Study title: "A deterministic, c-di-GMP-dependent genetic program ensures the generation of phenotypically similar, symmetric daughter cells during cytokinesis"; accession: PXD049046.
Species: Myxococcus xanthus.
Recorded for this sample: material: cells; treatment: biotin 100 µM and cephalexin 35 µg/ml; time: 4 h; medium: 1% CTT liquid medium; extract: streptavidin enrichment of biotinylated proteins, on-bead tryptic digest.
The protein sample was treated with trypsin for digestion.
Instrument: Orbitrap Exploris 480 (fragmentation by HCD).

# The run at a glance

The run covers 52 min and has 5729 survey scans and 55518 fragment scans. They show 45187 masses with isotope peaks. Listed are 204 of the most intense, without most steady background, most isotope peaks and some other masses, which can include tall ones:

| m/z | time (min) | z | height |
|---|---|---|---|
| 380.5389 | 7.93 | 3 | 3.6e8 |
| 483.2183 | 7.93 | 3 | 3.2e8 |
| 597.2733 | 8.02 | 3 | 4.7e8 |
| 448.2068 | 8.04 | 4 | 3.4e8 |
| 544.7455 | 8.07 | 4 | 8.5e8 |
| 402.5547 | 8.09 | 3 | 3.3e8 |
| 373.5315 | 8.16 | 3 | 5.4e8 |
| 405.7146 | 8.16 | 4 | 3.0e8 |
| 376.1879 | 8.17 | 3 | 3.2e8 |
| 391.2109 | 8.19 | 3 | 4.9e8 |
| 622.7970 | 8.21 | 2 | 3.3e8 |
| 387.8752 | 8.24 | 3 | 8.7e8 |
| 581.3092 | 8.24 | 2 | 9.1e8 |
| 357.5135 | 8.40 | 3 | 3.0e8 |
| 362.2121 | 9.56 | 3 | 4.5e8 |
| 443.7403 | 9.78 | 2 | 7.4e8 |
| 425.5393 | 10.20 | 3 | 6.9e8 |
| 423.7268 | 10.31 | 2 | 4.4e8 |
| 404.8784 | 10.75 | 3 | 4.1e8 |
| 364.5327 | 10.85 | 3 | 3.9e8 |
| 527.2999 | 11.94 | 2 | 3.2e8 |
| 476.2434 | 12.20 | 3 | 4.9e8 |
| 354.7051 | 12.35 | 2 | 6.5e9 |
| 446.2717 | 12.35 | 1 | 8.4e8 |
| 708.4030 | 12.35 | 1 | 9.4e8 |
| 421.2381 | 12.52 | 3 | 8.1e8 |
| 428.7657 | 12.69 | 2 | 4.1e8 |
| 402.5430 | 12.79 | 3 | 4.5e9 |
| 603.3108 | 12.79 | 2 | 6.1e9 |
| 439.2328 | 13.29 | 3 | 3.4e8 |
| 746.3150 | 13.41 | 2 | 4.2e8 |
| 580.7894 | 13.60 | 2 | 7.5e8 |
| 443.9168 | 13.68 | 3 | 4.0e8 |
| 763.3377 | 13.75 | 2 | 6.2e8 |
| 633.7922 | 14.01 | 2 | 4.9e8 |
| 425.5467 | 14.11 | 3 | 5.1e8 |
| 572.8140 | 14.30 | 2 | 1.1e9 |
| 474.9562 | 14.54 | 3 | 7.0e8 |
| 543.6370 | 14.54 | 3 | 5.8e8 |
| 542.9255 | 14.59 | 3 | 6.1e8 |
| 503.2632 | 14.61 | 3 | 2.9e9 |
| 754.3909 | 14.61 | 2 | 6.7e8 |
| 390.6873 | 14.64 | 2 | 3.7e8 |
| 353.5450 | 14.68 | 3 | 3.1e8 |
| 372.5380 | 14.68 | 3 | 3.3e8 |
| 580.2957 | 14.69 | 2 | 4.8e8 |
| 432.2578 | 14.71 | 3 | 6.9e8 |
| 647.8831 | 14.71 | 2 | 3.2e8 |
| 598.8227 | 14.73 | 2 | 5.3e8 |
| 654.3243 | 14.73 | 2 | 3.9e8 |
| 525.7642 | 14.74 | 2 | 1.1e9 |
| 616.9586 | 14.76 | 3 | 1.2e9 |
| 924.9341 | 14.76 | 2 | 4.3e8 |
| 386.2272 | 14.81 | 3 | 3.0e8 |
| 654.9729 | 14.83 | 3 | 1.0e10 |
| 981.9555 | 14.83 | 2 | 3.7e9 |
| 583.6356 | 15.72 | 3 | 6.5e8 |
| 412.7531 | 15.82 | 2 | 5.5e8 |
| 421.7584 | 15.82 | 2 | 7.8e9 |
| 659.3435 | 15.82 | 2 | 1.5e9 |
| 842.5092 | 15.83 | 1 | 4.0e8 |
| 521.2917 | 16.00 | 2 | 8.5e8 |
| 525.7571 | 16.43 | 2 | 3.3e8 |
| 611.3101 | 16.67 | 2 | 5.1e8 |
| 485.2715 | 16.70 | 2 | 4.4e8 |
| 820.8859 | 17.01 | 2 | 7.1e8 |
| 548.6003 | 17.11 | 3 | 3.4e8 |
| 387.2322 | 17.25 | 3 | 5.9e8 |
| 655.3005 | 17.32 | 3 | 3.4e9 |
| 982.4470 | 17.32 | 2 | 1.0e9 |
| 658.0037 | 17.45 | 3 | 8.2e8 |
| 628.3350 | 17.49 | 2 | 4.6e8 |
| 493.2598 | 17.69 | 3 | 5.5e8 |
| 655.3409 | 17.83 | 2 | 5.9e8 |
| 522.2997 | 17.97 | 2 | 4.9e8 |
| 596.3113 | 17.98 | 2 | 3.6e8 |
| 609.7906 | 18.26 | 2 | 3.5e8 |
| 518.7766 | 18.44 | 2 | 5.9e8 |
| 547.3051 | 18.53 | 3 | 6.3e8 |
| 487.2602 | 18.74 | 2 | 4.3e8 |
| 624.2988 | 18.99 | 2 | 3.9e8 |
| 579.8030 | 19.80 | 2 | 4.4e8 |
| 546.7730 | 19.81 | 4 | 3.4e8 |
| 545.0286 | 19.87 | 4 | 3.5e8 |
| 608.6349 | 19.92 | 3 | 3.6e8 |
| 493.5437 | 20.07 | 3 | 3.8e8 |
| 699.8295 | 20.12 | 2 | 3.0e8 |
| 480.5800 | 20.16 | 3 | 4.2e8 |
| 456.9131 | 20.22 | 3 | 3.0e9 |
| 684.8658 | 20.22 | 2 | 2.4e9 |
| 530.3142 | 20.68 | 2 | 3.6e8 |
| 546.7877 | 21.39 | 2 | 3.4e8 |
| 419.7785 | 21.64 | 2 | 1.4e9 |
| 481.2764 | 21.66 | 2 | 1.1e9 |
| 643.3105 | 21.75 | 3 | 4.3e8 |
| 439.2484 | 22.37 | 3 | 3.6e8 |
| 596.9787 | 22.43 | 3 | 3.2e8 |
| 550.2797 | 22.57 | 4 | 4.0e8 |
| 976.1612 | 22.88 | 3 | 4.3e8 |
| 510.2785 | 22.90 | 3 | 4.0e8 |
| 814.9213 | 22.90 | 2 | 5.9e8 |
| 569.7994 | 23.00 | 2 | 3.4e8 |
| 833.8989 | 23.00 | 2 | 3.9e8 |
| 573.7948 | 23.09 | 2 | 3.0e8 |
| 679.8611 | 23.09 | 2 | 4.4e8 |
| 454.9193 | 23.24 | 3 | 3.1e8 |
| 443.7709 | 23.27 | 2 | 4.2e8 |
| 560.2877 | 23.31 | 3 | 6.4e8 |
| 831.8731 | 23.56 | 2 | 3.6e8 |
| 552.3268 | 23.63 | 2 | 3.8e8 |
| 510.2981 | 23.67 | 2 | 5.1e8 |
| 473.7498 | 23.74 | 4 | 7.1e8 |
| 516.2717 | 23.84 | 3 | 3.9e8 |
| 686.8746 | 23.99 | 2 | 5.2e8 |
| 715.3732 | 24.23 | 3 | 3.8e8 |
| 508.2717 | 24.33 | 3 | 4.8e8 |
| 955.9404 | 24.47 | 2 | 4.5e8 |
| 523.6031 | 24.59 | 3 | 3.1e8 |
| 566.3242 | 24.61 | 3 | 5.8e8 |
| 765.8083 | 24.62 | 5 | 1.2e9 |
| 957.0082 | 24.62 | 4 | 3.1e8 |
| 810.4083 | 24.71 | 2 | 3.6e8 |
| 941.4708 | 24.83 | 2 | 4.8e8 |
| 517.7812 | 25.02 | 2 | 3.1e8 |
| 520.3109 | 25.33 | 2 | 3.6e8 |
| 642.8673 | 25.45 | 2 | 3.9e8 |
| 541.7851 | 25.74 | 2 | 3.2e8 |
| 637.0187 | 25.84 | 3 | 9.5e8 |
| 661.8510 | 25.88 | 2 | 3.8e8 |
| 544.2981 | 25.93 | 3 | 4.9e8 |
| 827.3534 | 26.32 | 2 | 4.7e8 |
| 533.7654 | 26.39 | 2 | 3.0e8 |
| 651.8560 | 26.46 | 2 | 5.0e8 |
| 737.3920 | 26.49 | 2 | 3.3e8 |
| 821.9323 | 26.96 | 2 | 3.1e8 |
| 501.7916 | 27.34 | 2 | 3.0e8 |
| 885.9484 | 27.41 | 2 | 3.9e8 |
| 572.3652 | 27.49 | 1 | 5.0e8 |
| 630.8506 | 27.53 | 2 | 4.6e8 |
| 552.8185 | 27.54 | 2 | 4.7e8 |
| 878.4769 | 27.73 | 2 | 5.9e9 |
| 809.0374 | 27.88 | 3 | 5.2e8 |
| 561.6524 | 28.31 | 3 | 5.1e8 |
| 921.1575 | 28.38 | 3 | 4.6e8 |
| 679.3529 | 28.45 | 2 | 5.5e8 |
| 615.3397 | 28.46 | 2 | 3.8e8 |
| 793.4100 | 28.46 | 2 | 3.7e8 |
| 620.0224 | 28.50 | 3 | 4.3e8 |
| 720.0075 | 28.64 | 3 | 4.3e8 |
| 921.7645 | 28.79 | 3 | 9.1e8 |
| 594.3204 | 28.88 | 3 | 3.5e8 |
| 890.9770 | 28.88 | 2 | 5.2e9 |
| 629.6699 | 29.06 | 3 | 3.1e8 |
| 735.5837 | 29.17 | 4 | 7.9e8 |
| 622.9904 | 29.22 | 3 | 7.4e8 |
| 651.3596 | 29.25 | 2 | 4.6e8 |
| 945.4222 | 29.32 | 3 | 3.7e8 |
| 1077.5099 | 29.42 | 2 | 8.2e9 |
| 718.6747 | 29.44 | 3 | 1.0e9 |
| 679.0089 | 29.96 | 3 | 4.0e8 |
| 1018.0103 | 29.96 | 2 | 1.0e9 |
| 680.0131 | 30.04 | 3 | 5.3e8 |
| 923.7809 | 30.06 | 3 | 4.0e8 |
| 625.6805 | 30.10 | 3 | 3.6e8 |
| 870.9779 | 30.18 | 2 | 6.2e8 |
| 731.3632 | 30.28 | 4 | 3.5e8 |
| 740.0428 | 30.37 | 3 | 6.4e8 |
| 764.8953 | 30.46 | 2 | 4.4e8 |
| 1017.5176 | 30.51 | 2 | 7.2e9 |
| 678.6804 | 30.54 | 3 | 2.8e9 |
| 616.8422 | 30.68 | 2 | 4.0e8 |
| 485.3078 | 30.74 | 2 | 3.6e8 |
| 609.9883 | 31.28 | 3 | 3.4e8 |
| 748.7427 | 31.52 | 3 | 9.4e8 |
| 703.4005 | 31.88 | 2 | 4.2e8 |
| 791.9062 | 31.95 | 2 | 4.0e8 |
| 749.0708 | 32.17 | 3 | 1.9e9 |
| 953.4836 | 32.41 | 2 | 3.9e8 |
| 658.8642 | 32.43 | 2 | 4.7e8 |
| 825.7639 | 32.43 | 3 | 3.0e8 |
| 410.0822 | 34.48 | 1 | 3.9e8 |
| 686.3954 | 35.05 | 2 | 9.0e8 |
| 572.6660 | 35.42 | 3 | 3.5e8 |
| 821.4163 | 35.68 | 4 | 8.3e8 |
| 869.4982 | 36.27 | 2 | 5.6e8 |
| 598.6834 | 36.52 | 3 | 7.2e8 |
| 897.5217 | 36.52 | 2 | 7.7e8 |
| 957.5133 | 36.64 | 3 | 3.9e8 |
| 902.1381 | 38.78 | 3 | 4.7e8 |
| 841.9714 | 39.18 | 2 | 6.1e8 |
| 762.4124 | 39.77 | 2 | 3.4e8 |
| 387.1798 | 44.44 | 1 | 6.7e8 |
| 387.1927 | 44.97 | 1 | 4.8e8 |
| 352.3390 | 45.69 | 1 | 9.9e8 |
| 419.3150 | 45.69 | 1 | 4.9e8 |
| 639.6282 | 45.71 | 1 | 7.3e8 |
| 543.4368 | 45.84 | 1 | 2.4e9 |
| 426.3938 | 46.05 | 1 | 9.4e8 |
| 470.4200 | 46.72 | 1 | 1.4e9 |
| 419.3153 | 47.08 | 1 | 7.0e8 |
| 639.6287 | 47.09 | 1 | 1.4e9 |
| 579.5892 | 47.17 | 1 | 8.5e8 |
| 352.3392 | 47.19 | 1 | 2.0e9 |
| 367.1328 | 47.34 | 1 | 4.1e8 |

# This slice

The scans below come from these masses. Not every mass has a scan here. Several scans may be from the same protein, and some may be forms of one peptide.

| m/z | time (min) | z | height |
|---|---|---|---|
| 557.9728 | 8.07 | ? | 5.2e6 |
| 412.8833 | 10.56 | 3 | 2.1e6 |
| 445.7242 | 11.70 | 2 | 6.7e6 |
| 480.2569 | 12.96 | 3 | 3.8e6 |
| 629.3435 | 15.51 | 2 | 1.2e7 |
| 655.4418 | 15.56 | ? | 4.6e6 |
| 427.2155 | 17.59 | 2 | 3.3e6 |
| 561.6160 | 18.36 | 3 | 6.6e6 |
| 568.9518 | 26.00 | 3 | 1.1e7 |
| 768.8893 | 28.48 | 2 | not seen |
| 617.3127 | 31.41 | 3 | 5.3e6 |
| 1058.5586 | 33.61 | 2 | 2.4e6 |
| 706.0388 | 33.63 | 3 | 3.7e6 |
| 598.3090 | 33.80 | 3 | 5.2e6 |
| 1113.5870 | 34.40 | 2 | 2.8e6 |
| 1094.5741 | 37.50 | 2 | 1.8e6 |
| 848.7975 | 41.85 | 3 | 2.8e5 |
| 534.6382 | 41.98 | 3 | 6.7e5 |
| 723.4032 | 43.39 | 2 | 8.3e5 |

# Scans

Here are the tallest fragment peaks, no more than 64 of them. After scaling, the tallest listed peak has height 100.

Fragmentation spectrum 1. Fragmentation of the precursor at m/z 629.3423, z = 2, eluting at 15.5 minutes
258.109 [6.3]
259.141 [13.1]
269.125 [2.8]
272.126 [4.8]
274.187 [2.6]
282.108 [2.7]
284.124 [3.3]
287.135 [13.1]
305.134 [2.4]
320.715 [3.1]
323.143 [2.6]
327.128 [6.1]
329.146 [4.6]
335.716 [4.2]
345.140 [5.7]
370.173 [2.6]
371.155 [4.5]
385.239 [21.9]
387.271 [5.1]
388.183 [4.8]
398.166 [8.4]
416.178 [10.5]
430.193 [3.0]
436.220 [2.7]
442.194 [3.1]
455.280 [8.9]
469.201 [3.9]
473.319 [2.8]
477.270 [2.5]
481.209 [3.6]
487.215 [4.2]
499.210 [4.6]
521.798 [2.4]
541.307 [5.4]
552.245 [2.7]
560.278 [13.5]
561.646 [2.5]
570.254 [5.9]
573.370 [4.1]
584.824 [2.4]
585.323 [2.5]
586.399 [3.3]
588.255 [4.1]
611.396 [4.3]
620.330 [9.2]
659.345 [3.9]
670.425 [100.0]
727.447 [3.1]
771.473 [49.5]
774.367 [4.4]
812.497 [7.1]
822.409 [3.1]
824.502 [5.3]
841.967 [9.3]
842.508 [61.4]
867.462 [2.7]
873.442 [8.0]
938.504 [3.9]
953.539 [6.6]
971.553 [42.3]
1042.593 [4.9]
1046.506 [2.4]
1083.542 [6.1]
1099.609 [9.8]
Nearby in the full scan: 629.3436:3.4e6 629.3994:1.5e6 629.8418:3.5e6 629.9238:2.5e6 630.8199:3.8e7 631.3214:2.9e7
Labelled peaks: 274.187 is y2+, 387.271 is y3+, 573.370 is y5+, 670.425 is y6+, 335.716 is y6++, 771.473 is y7+, 842.508 is y8+, 971.553 is y9+, 1042.593 is y10+, 521.798 is y10++, 1099.609 is y11+, 287.135 is b4+, 416.178 is b5+, 487.215 is b6+, 824.502 is y8-H2O+, 953.539 is y9-H2O+, 477.270 is y9-H2O++, 541.307 is y11-H2O++, 584.824 is y12-H2O++, 269.125 is b4-H2O+, 398.166 is b5-H2O+, 469.201 is b6-H2O+, 570.254 is b7-H2O+, 259.141 is a4+, 388.183 is a5+, 258.109 is internal GAE, 272.126 is internal AEA, 329.146 is internal GAEA, 345.140 is internal SGAE, 585.323 is y12-H2O++ 13C
Proposed sequence: ASGAEATPSVIVR, probability 0.99

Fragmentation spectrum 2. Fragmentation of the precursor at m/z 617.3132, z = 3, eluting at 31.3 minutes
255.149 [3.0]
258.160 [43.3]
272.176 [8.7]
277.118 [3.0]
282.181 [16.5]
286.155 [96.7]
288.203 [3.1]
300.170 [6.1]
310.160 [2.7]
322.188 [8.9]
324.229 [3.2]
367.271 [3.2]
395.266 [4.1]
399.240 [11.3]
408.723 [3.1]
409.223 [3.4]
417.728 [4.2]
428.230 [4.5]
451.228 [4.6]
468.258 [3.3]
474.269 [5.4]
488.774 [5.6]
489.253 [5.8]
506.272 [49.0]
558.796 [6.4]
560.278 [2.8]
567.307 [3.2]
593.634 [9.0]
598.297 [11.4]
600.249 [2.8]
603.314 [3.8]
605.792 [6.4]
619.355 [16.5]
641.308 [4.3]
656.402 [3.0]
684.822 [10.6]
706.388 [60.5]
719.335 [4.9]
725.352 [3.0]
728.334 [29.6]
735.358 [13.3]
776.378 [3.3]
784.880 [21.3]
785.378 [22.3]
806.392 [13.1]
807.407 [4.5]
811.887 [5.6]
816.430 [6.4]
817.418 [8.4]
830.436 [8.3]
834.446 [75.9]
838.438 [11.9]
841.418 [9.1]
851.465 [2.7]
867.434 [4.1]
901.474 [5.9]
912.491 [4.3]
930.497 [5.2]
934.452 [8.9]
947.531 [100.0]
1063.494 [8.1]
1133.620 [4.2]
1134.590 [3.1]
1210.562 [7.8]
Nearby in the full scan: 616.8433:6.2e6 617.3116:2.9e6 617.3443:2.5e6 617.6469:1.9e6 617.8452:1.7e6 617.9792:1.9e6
Labelled peaks: 322.188 is y2+, 451.228 is y3+, 598.297 is y4+, 735.358 is y5+, 806.392 is y6+, 934.452 is y7+, 1063.494 is y8+, 1210.562 is y9+, 605.792 is y9++, 641.308 is y10++, 684.822 is y11++, 728.334 is y12++, 784.880 is y13++, 841.418 is y14++, 593.634 is y15+++, 282.181 is b3+, 395.266 is b4+, 719.335 is y12-H2O++, 367.271 is a4+, 324.229 is internal PLL, 785.378 is y13++ 13C
Proposed sequence: APLLSSAFEQAHFEFR, probability 0.99
Apparently also in the isolation window: VWLQSLPFSR/2 at m/z 616.84, with 286.155 is b2+, 399.240 is b3+, 506.272 is y4+, 619.355 is y5+, 706.388 is y6+, 834.446 is y7+, 947.531 is y8+

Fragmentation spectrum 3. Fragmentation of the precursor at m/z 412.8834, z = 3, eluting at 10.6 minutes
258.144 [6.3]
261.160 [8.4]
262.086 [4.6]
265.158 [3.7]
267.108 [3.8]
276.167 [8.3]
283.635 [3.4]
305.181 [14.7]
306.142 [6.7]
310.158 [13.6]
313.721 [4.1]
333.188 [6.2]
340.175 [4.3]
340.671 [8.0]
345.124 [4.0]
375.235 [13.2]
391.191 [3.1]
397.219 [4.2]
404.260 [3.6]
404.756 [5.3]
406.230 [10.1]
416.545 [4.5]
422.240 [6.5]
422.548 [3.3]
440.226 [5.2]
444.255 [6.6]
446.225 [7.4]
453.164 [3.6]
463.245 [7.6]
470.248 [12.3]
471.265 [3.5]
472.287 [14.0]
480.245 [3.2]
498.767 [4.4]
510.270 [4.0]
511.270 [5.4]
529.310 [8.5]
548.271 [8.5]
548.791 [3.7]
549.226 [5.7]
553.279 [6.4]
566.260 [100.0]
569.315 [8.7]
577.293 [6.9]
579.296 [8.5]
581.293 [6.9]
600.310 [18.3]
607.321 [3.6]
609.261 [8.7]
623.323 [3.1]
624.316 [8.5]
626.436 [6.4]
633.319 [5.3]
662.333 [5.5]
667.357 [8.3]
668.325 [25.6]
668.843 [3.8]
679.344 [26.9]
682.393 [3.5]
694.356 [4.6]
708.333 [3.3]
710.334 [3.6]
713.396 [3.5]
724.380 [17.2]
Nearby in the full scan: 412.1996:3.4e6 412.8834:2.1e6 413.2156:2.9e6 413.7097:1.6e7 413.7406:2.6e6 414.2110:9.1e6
Labelled peaks: 276.167 is y2+, 375.235 is y3+, 472.287 is y4+, 529.310 is y5+, 265.158 is y5++, 609.261 is b6+, 708.333 is b7+
Proposed sequence: GVAHEDVGPVTR, probability 0.90
Apparently also in the isolation window: FIC[Carbamidomethyl]TTGK/2 at m/z 413.71, with 261.160 is b2+, 305.181 is y3+, 406.230 is y4+, 566.260 is y5+, 679.344 is y6+

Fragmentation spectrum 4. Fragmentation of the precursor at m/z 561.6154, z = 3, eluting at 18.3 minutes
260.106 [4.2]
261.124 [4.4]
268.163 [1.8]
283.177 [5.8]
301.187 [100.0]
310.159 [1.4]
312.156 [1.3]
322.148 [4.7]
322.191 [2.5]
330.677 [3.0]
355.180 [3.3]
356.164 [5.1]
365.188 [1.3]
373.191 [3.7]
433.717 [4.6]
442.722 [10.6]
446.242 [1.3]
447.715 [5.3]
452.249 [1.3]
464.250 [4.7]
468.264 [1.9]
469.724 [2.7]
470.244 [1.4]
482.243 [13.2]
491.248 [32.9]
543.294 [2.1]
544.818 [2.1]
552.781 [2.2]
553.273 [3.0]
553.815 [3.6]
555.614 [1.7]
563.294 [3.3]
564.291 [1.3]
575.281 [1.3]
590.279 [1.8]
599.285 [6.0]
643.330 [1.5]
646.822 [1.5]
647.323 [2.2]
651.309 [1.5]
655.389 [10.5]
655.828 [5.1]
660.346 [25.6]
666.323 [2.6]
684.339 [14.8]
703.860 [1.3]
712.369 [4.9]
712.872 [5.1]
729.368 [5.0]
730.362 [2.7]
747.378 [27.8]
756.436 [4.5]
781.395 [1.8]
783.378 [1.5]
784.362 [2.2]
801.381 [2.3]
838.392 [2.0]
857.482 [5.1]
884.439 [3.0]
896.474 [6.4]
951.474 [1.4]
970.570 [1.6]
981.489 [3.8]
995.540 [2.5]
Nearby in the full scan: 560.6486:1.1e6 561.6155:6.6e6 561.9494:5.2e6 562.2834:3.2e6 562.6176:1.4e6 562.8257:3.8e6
Labelled peaks: 563.294 is y4+, 660.346 is y5+, 330.677 is y5++, 747.378 is y6+, 884.439 is y7+, 442.722 is y7++, 981.489 is y8+, 491.248 is y8++, 599.285 is y10++, 655.828 is y11++, 712.369 is y12++, 260.106 is b2+, 373.191 is b3+, 729.368 is y6-H2O+, 365.188 is y6-H2O++, 433.717 is y7-H2O++, 482.243 is y8-H2O++, 590.279 is y10-H2O++, 646.822 is y11-H2O++, 703.860 is y12-NH3++, 355.180 is b3-H2O+, 356.164 is b3-NH3+, 468.264 is b4-H2O+, 684.339 is b6-H2O+, 781.395 is b7-H2O+, 555.614 is parent-H2O+++, 322.148 is internal PHS, 647.323 is y11-H2O++ 13C, 712.872 is y12++ 13C
Proposed sequence: QMLLTDPHSPPQYR, probability 0.99

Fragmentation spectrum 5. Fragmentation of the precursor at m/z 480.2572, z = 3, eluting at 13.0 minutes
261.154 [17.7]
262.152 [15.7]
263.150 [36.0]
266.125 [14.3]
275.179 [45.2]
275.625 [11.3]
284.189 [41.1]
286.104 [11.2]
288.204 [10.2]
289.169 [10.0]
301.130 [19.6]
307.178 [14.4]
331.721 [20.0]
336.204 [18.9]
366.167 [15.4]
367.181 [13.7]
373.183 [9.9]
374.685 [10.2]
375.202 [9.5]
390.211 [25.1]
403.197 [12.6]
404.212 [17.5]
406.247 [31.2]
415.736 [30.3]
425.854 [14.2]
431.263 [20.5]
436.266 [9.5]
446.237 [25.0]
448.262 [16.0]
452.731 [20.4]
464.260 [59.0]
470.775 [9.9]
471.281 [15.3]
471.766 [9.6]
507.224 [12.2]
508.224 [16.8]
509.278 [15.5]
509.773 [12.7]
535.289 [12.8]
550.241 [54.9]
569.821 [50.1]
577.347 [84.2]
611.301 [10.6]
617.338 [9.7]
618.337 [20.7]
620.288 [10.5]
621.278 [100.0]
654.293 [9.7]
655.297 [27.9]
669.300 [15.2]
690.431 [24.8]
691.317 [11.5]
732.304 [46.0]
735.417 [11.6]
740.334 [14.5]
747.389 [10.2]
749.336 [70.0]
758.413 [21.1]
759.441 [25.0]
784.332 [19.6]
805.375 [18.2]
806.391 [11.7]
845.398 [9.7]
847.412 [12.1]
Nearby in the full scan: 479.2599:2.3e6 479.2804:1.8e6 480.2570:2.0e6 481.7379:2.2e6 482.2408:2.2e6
Labelled peaks: 262.152 is y2+, 390.211 is y3+, 550.241 is y4+, 275.625 is y4++, 621.278 is y5+, 749.336 is y6+, 336.204 is b3+, 464.260 is b4+, 577.347 is b5+, 690.431 is b6+, 373.183 is y3-NH3+, 732.304 is y6-NH3+, 366.167 is y6-H2O++, 845.398 is y7-NH3+, 436.266 is b8-H2O++
Proposed sequence: VVHQIIQAC[Carbamidomethyl]QSR, probability 0.99

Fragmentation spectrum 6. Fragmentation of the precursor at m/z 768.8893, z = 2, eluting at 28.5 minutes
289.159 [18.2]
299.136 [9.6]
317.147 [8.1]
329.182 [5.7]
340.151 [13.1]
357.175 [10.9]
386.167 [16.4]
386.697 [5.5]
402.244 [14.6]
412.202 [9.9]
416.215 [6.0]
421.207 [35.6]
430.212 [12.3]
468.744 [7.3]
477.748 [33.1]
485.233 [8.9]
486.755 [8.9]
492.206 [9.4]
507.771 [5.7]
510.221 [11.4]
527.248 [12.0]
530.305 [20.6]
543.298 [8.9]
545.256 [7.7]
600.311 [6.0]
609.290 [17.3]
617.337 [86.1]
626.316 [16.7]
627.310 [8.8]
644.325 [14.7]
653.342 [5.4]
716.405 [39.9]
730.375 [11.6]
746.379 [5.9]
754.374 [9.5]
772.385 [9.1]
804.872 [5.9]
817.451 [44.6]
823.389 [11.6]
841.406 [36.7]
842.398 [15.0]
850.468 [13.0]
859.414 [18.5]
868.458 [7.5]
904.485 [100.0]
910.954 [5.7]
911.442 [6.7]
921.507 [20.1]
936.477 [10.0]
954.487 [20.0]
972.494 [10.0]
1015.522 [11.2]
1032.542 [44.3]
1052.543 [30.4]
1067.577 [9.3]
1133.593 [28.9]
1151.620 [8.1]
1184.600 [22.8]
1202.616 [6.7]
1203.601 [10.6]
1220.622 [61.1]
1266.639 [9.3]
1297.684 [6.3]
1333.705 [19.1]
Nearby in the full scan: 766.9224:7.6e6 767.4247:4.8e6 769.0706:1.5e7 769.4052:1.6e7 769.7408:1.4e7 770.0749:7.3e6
Labelled peaks: 850.468 is y8+, 921.507 is y9+, 1052.543 is y10+, 1151.620 is y11+, 1266.639 is y12+, 386.167 is b4+, 485.233 is b5+, 904.485 is y9-NH3+, 1133.593 is y11-H2O+
Proposed sequence: AAQDVMAFETALAAK, probability 0.90
Apparently also in the isolation window: QVESTVQSLLSTQSTVSQLNR/3 at m/z 769.07, with 289.159 is y2+, 357.175 is b3+, 402.244 is y3+, 530.305 is y4+, 545.256 is b5+, 617.337 is y5+, 644.325 is b6+, 716.405 is y6+, 772.385 is b7+, 817.451 is y7+, 859.414 is b8+, 972.494 is b9+, 1032.542 is y9+, 1220.622 is y11+, 1333.705 is y12+

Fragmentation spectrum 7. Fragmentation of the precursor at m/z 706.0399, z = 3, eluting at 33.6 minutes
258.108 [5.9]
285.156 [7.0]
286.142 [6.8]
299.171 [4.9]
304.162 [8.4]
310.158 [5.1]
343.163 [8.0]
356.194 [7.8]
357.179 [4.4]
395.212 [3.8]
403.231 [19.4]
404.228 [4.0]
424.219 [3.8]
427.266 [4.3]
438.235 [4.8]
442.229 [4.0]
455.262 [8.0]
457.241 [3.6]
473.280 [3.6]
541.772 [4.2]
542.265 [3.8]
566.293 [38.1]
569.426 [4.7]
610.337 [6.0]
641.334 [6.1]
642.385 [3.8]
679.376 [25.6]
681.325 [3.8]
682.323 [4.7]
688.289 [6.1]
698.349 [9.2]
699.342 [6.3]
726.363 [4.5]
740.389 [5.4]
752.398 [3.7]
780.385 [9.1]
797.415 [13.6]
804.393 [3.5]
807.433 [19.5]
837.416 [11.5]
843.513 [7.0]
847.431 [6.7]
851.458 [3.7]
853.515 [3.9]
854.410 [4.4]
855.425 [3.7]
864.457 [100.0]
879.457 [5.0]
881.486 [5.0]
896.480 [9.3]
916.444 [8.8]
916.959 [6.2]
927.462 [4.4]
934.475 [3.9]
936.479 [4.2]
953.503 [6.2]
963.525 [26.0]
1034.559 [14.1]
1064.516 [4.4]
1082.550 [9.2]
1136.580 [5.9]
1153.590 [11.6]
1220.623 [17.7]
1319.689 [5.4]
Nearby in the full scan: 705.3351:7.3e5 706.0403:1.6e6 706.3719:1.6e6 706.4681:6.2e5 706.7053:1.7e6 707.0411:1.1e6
Labelled peaks: 304.162 is y2+, 403.231 is y3+, 566.293 is y4+, 679.376 is y5+, 807.433 is y6+, 404.228 is y6++, 864.457 is y7+, 963.525 is y8+, 1034.559 is y9+, 1220.623 is y11+, 1319.689 is y12+, 356.194 is b4+, 455.262 is b5+, 698.349 is b7+, 797.415 is b8+, 896.480 is b9+, 953.503 is b10+, 1082.550 is b11+, 1153.590 is b12+, 395.212 is y6-H2O++, 847.431 is y7-NH3+, 424.219 is y7-NH3++, 438.235 is b5-NH3+, 681.325 is b7-NH3+, 780.385 is b8-NH3+, 879.457 is b9-NH3+, 936.479 is b10-NH3+, 427.266 is a5+, 258.108 is internal GEA, 285.156 is internal VGQ, 286.142 is internal VGE, 299.171 is internal VAQ, 343.163 is internal VNE, 357.179 is internal VGEA, 442.229 is internal VNEV
Proposed sequence: GVAQVNEVVGEAVGQLYVER, probability 0.99

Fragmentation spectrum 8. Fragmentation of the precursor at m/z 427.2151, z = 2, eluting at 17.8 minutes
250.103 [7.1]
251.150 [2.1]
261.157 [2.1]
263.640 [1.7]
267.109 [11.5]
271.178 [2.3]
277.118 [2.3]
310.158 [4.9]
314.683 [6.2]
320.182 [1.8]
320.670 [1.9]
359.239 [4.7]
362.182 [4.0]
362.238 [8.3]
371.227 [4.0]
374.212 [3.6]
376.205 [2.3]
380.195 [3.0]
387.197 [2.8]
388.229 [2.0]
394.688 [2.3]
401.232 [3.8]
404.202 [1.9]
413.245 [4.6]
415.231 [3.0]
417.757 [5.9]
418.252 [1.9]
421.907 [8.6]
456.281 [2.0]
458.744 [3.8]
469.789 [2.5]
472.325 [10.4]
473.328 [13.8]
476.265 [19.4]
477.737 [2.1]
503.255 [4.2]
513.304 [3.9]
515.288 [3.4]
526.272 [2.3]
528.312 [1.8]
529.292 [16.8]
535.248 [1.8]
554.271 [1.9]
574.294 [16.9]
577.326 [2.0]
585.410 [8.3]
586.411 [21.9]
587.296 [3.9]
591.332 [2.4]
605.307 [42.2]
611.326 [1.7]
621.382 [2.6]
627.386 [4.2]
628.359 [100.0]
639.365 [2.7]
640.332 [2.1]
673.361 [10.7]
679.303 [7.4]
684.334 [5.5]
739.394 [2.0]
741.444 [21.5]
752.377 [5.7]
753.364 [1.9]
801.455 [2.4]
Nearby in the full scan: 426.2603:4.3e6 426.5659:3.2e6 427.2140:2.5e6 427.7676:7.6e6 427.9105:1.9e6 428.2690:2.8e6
Labelled peaks: 476.265 is y4+, 605.307 is y5+, 752.377 is y6+, 679.303 is b6+, 271.178 is y2-NH3+, 401.232 is y3-H2O+, 587.296 is y5-H2O+
Proposed sequence: TFEGMIR, probability 0.95
Apparently also in the isolation window: EHILLAR/2 at m/z 426.26, with 267.109 is b2+, 359.239 is y3+, 380.195 is b3+, 472.325 is y4+, 585.410 is y5+

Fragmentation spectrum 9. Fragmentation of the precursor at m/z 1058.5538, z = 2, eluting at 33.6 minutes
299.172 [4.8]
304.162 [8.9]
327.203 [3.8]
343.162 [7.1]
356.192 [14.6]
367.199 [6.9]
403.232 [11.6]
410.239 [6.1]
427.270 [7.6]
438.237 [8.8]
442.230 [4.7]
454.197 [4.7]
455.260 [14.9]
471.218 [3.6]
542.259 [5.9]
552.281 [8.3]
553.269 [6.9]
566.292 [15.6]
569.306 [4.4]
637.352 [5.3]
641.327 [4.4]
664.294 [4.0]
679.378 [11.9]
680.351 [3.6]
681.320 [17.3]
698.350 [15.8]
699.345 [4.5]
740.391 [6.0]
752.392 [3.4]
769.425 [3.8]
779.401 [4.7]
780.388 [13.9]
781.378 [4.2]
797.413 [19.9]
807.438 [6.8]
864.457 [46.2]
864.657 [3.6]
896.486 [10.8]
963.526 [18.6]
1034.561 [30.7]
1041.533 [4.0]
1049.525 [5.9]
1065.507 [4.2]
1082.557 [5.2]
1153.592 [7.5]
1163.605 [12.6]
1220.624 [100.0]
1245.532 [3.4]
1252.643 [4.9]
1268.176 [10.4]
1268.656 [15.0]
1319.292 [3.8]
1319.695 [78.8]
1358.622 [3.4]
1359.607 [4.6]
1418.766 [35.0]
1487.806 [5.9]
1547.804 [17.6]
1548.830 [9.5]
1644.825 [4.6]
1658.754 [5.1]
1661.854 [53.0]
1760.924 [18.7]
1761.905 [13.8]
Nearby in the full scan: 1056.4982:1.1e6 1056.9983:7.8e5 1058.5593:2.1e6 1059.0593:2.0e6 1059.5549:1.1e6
Same neutral mass as scan 7, in a different charge state and at about the same time. The peaks in common include that scan's y4+, y5+, y6+, y7+, y8+, y9+, y11+ and y12+.
Labelled peaks: 304.162 is y2+, 403.232 is y3+, 566.292 is y4+, 679.378 is y5+, 807.438 is y6+, 864.457 is y7+, 963.526 is y8+, 1034.561 is y9+, 1163.605 is y10+, 1220.624 is y11+, 1319.695 is y12+, 1418.766 is y13+, 1547.804 is y14+, 1661.854 is y15+, 1760.924 is y16+, 356.192 is b4+, 455.260 is b5+, 569.306 is b6+, 698.350 is b7+, 797.413 is b8+, 896.486 is b9+, 1082.557 is b11+, 1153.592 is b12+, 1252.643 is b13+, 1644.825 is y15-NH3+, 438.237 is b5-NH3+, 552.281 is b6-NH3+, 681.320 is b7-NH3+, 779.401 is b8-H2O+, 780.388 is b8-NH3+, 1065.507 is b11-NH3+, 427.270 is a5+, 769.425 is a8+, 299.172 is internal VAQ, 343.162 is internal VNE, 442.230 is internal VNEV, 471.218 is internal QVNE
Proposed sequence: GVAQVNEVVGEAVGQLYVER, probability 0.99

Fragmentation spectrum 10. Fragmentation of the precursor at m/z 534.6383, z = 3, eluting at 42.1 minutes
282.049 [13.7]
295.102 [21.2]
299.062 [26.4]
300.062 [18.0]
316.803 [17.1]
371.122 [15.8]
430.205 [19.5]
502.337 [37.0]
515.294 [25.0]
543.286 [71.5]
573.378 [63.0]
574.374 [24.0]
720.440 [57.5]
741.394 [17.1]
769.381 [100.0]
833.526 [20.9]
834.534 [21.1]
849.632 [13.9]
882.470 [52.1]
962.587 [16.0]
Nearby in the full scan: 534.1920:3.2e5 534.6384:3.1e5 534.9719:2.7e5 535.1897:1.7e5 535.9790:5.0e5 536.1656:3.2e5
Labelled peaks: 502.337 is y4+, 573.378 is y5+, 720.440 is y6+, 833.526 is y7+, 430.205 is b4+, 543.286 is b5+, 769.381 is b7+, 882.470 is b8+, 515.294 is a5+, 741.394 is a7+, 834.534 is y7+ 13C
Proposed sequence: RSDALPELFATLLR, probability 0.90

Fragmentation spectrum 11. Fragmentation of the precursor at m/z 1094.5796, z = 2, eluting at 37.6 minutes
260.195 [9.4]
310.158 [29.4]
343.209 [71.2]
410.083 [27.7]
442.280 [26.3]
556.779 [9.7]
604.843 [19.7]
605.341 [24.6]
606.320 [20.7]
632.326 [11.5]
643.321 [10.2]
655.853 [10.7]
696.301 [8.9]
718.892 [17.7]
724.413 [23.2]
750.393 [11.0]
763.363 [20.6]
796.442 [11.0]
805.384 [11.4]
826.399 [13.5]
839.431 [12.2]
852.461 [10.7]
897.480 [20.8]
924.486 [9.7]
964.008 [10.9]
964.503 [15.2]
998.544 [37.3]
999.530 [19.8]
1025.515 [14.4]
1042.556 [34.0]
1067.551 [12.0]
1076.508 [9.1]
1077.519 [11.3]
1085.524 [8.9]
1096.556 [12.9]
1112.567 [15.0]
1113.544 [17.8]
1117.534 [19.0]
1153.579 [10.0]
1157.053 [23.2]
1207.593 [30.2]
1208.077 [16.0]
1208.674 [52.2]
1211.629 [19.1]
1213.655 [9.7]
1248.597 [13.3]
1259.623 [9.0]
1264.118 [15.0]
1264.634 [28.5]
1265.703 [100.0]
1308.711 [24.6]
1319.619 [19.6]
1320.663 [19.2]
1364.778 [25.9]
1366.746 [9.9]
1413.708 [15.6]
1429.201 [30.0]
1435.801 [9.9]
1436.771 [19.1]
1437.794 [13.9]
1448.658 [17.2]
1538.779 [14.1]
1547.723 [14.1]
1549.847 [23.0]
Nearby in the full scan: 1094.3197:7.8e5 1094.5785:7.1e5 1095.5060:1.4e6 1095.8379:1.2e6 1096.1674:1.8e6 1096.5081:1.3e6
Labelled peaks: no ion series assigned
Proposed sequence: unidentified

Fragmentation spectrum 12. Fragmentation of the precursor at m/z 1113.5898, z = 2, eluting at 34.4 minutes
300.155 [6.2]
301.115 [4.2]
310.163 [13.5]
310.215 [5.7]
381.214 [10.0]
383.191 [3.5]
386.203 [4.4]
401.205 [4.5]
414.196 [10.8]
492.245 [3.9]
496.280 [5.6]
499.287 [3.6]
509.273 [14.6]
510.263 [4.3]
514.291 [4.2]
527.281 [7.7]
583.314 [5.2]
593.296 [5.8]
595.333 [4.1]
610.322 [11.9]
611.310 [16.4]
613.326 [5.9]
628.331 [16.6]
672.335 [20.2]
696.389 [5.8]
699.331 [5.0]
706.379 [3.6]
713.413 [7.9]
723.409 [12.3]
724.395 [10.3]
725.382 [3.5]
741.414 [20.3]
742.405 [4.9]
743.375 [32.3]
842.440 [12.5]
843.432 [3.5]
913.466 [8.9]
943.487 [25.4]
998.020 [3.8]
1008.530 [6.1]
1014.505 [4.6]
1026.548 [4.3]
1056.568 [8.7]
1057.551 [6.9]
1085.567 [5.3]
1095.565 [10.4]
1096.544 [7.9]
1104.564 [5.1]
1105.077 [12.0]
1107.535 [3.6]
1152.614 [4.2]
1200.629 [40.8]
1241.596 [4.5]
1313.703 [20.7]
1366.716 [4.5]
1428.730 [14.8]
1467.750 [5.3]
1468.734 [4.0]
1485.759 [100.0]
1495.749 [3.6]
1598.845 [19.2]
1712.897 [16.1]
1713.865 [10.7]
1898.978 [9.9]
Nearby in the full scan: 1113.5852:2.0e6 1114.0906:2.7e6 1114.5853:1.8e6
Labelled peaks: 381.214 is y3+, 509.273 is y4+, 672.335 is y5+, 743.375 is y6+, 842.440 is y7+, 943.487 is y8+, 1056.568 is y9+, 1200.629 is y11+, 1313.703 is y12+, 1428.730 is y13+, 1485.759 is y14+, 1598.845 is y15+, 1712.897 is y16+, 514.291 is b5+, 628.331 is b6+, 741.414 is b7+, 913.466 is b9+, 1026.548 is b10+, 492.245 is y4-NH3+, 1467.750 is y14-H2O+, 1468.734 is y14-NH3+, 998.020 is y19-NH3++, 310.215 is b3-H2O+, 496.280 is b5-H2O+, 610.322 is b6-H2O+, 611.310 is b6-NH3+, 723.409 is b7-H2O+, 724.395 is b7-NH3+, 1008.530 is b10-H2O+, 1095.565 is b11-H2O+, 1096.544 is b11-NH3+, 1366.716 is b14-H2O+, 1105.077 is parent-NH3++, 300.155 is internal LGE, 301.115 is internal GEN, 401.205 is internal TLGE, 414.196 is internal LGEN
Proposed sequence: LTLGENIGDLSGLTVAYQAYK, probability 0.99

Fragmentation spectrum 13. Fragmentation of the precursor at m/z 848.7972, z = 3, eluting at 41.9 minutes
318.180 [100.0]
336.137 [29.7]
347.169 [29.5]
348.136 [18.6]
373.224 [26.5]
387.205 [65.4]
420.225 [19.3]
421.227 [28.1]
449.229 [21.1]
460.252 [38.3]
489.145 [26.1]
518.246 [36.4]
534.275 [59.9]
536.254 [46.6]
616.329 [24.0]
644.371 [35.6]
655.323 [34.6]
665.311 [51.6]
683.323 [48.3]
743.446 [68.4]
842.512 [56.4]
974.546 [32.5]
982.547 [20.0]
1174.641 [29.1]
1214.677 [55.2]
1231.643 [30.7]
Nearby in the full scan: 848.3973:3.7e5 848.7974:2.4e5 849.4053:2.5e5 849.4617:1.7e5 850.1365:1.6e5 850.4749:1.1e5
Labelled peaks: 347.169 is y3+, 460.252 is y4+, 644.371 is y6+, 743.446 is y7+, 842.512 is y8+, 1214.677 is y12+, 974.546 is b9+, 1174.641 is b11+, 1231.643 is b12+, 616.329 is b12++
Proposed sequence: SNQLAHPLIAEGVGSDIVVALLGDR, probability 0.90

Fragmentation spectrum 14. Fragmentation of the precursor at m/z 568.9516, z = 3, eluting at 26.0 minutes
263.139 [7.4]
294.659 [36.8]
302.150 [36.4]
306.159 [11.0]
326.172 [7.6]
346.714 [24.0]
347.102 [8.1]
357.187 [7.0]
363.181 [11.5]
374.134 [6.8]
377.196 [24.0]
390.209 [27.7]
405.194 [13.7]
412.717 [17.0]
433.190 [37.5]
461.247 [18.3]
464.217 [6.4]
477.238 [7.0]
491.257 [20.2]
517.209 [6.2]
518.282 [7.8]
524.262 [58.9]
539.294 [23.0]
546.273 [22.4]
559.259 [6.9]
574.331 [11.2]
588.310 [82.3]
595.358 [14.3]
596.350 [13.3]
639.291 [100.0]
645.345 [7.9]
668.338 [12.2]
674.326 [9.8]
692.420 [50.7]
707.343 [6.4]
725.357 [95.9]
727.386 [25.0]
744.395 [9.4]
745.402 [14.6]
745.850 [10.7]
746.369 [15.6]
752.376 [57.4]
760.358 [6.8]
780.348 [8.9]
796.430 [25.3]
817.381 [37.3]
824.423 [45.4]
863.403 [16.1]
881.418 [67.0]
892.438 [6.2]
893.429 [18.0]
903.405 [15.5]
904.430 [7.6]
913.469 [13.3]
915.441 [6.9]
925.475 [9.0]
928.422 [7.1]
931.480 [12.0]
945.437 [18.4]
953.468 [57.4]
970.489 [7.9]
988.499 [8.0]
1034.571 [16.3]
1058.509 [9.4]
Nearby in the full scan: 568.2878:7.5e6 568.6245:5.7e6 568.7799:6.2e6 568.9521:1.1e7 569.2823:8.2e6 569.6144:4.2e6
Labelled peaks: 306.159 is y2+, 377.196 is y3+, 524.262 is y4+, 639.291 is y5+, 752.376 is y6+, 881.418 is y7+, 539.294 is b5+, 668.338 is b6+, 725.357 is b7+, 363.181 is b7++, 824.423 is b8+, 412.717 is b8++, 953.468 is b9+, 477.238 is b9++, 863.403 is y7-H2O+, 707.343 is b7-H2O+, 796.430 is a8+, 925.475 is a9+, 326.172 is internal PLD
Proposed sequence: GRPLDEGVEIDFAMR, probability 0.99
Apparently also in the isolation window: VIPGFMIQGGDPTGTGR/3 at m/z 568.29, with 390.209 is y4+, 491.257 is y5+, 588.310 is y6+, 645.345 is b6+, 760.358 is y8+, 817.381 is y9+, 945.437 is y10+

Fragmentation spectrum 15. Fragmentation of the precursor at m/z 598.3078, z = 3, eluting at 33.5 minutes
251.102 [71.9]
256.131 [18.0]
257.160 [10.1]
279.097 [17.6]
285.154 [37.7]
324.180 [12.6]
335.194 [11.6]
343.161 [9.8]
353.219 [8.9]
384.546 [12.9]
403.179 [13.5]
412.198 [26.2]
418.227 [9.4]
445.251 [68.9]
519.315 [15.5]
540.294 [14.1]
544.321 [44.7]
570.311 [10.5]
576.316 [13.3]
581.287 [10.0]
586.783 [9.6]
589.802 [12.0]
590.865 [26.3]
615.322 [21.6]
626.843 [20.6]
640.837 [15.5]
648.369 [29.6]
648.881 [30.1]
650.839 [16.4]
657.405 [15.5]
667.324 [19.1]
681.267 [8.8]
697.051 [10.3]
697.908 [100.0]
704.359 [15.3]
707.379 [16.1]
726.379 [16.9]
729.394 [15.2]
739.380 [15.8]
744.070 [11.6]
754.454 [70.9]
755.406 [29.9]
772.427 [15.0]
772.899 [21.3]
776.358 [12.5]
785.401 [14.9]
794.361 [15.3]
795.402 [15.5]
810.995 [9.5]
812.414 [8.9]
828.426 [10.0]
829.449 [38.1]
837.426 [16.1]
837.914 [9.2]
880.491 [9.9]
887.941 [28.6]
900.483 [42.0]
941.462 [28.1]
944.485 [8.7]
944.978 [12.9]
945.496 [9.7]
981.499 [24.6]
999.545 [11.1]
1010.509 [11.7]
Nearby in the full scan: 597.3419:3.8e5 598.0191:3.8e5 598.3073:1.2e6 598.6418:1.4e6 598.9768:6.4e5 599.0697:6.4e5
Labelled peaks: 445.251 is y4+, 544.321 is y5+, 657.405 is y6+, 772.427 is y7+, 829.449 is y8+, 900.483 is y9+, 999.545 is y10+, 279.097 is b2+, 681.267 is b6+, 794.361 is b7+, 257.160 is y2-NH3+, 755.406 is y7-NH3+, 812.414 is y8-NH3+, 776.358 is b7-H2O+, 251.102 is a2+, 343.161 is internal VAGD, 403.179 is internal SSLD
Proposed sequence: DYSSLDIVAGDLVGNVR, probability 0.99

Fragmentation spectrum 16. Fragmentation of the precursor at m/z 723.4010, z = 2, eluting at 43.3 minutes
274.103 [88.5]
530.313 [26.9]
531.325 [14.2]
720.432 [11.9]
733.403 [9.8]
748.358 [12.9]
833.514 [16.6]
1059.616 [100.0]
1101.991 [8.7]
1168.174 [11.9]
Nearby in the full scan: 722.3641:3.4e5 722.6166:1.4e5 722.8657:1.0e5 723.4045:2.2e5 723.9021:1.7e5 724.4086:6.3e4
Against scan 10, the neutral mass is about 156.11 Da lighter. Shared peaks include that scan's y6+ and y7+. Moved by the same mass: that scan's b4+ to 274.103 (b3+ here).
Labelled peaks: 720.432 is y6+, 833.514 is y7+, 1059.616 is y9+, 530.313 is y9++, 274.103 is b3+
Proposed sequence: SDALPELFATLLR, probability 0.90

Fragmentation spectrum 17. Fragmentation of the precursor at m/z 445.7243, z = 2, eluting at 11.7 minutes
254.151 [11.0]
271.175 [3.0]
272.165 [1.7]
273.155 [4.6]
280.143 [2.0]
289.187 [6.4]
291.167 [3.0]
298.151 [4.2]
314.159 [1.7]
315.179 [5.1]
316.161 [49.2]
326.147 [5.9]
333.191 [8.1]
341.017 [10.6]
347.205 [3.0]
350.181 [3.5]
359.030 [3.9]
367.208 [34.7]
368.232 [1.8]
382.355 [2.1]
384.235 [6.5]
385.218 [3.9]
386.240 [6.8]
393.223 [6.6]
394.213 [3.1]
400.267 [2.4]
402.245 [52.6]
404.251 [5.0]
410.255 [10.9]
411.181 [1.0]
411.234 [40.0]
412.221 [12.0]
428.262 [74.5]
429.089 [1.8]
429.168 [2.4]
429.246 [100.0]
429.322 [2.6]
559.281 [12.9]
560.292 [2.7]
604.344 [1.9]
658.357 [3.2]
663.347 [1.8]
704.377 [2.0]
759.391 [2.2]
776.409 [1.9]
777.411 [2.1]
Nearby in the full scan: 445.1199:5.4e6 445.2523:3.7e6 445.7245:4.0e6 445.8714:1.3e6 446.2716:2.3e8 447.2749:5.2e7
Labelled peaks: 347.205 is y3+, 559.281 is y5+, 280.143 is y5++, 658.357 is y6+, 759.391 is y7+, 314.159 is b3-H2O+
Proposed sequence: MTVPDTAR, probability 0.90

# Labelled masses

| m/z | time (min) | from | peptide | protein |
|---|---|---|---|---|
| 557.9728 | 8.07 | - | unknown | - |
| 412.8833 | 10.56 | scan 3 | GVAHEDVGPVTR | rpiB |
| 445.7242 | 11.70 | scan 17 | MTVPDTAR | Cyclic nucleotide-binding domain protein (Q1D8V4) |
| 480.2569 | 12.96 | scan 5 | VVHQIIQAC[Carbamidomethyl]QSR | Cyclic nucleotide-binding domain protein (Q1D8V4) |
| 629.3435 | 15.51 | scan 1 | ASGAEATPSVIVR | Peptidase, M13 (Neprilysin) family (Q1D7L0) |
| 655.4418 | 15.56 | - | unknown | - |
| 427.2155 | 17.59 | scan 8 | TFEGMIR | Cyclic nucleotide-binding domain protein (Q1D8V4) |
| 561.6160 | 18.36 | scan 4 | QMLLTDPHSPPQYR | Peptidase, M13 (Neprilysin) family (Q1D7L0) |
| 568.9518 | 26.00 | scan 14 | GRPLDEGVEIDFAMR | Cyclic nucleotide-binding domain protein (Q1D8V4) |
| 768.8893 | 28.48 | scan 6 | AAQDVMAFETALAAK | Peptidase, M13 (Neprilysin) family (Q1D7L0) |
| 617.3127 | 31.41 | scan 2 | APLLSSAFEQAHFEFR | Peptidase, M13 (Neprilysin) family (Q1D7L0) |
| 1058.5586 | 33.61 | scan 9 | GVAQVNEVVGEAVGQLYVER | Peptidase, M13 (Neprilysin) family (Q1D7L0) |
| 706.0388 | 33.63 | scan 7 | GVAQVNEVVGEAVGQLYVER | Peptidase, M13 (Neprilysin) family (Q1D7L0) |
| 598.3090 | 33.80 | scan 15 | DYSSLDIVAGDLVGNVR | Peptidase, M13 (Neprilysin) family (Q1D7L0) |
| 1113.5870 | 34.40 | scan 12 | LTLGENIGDLSGLTVAYQAYK | Peptidase, M13 (Neprilysin) family (Q1D7L0) |
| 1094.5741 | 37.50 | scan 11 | unknown | - |
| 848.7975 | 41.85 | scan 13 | SNQLAHPLIAEGVGSDIVVALLGDR | Non-ribosomal peptide synthase (Q1D3L0) |
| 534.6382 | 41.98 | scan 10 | RSDALPELFATLLR | Peptidase, M13 (Neprilysin) family (Q1D7L0) |
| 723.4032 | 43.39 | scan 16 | SDALPELFATLLR | Peptidase, M13 (Neprilysin) family (Q1D7L0) |

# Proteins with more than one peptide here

- Scans 1, 2, 4, 6, 7, 9, 10, 12, 15 and 16: 9 peptides of Peptidase, M13 (Neprilysin) family (MXAN_3160, Q1D7L0). These scans cover residues 163-176, 247-261, 298-310, 343-358, 375-394, 452-468, 597-617 and 656-669 of its 703 residues.
- Scans 5, 8, 14 and 17: 4 peptides of Cyclic nucleotide-binding domain protein (MXAN_2702, Q1D8V4). These scans cover residues 91-97, 133-159 and 192-199 of its 216 residues.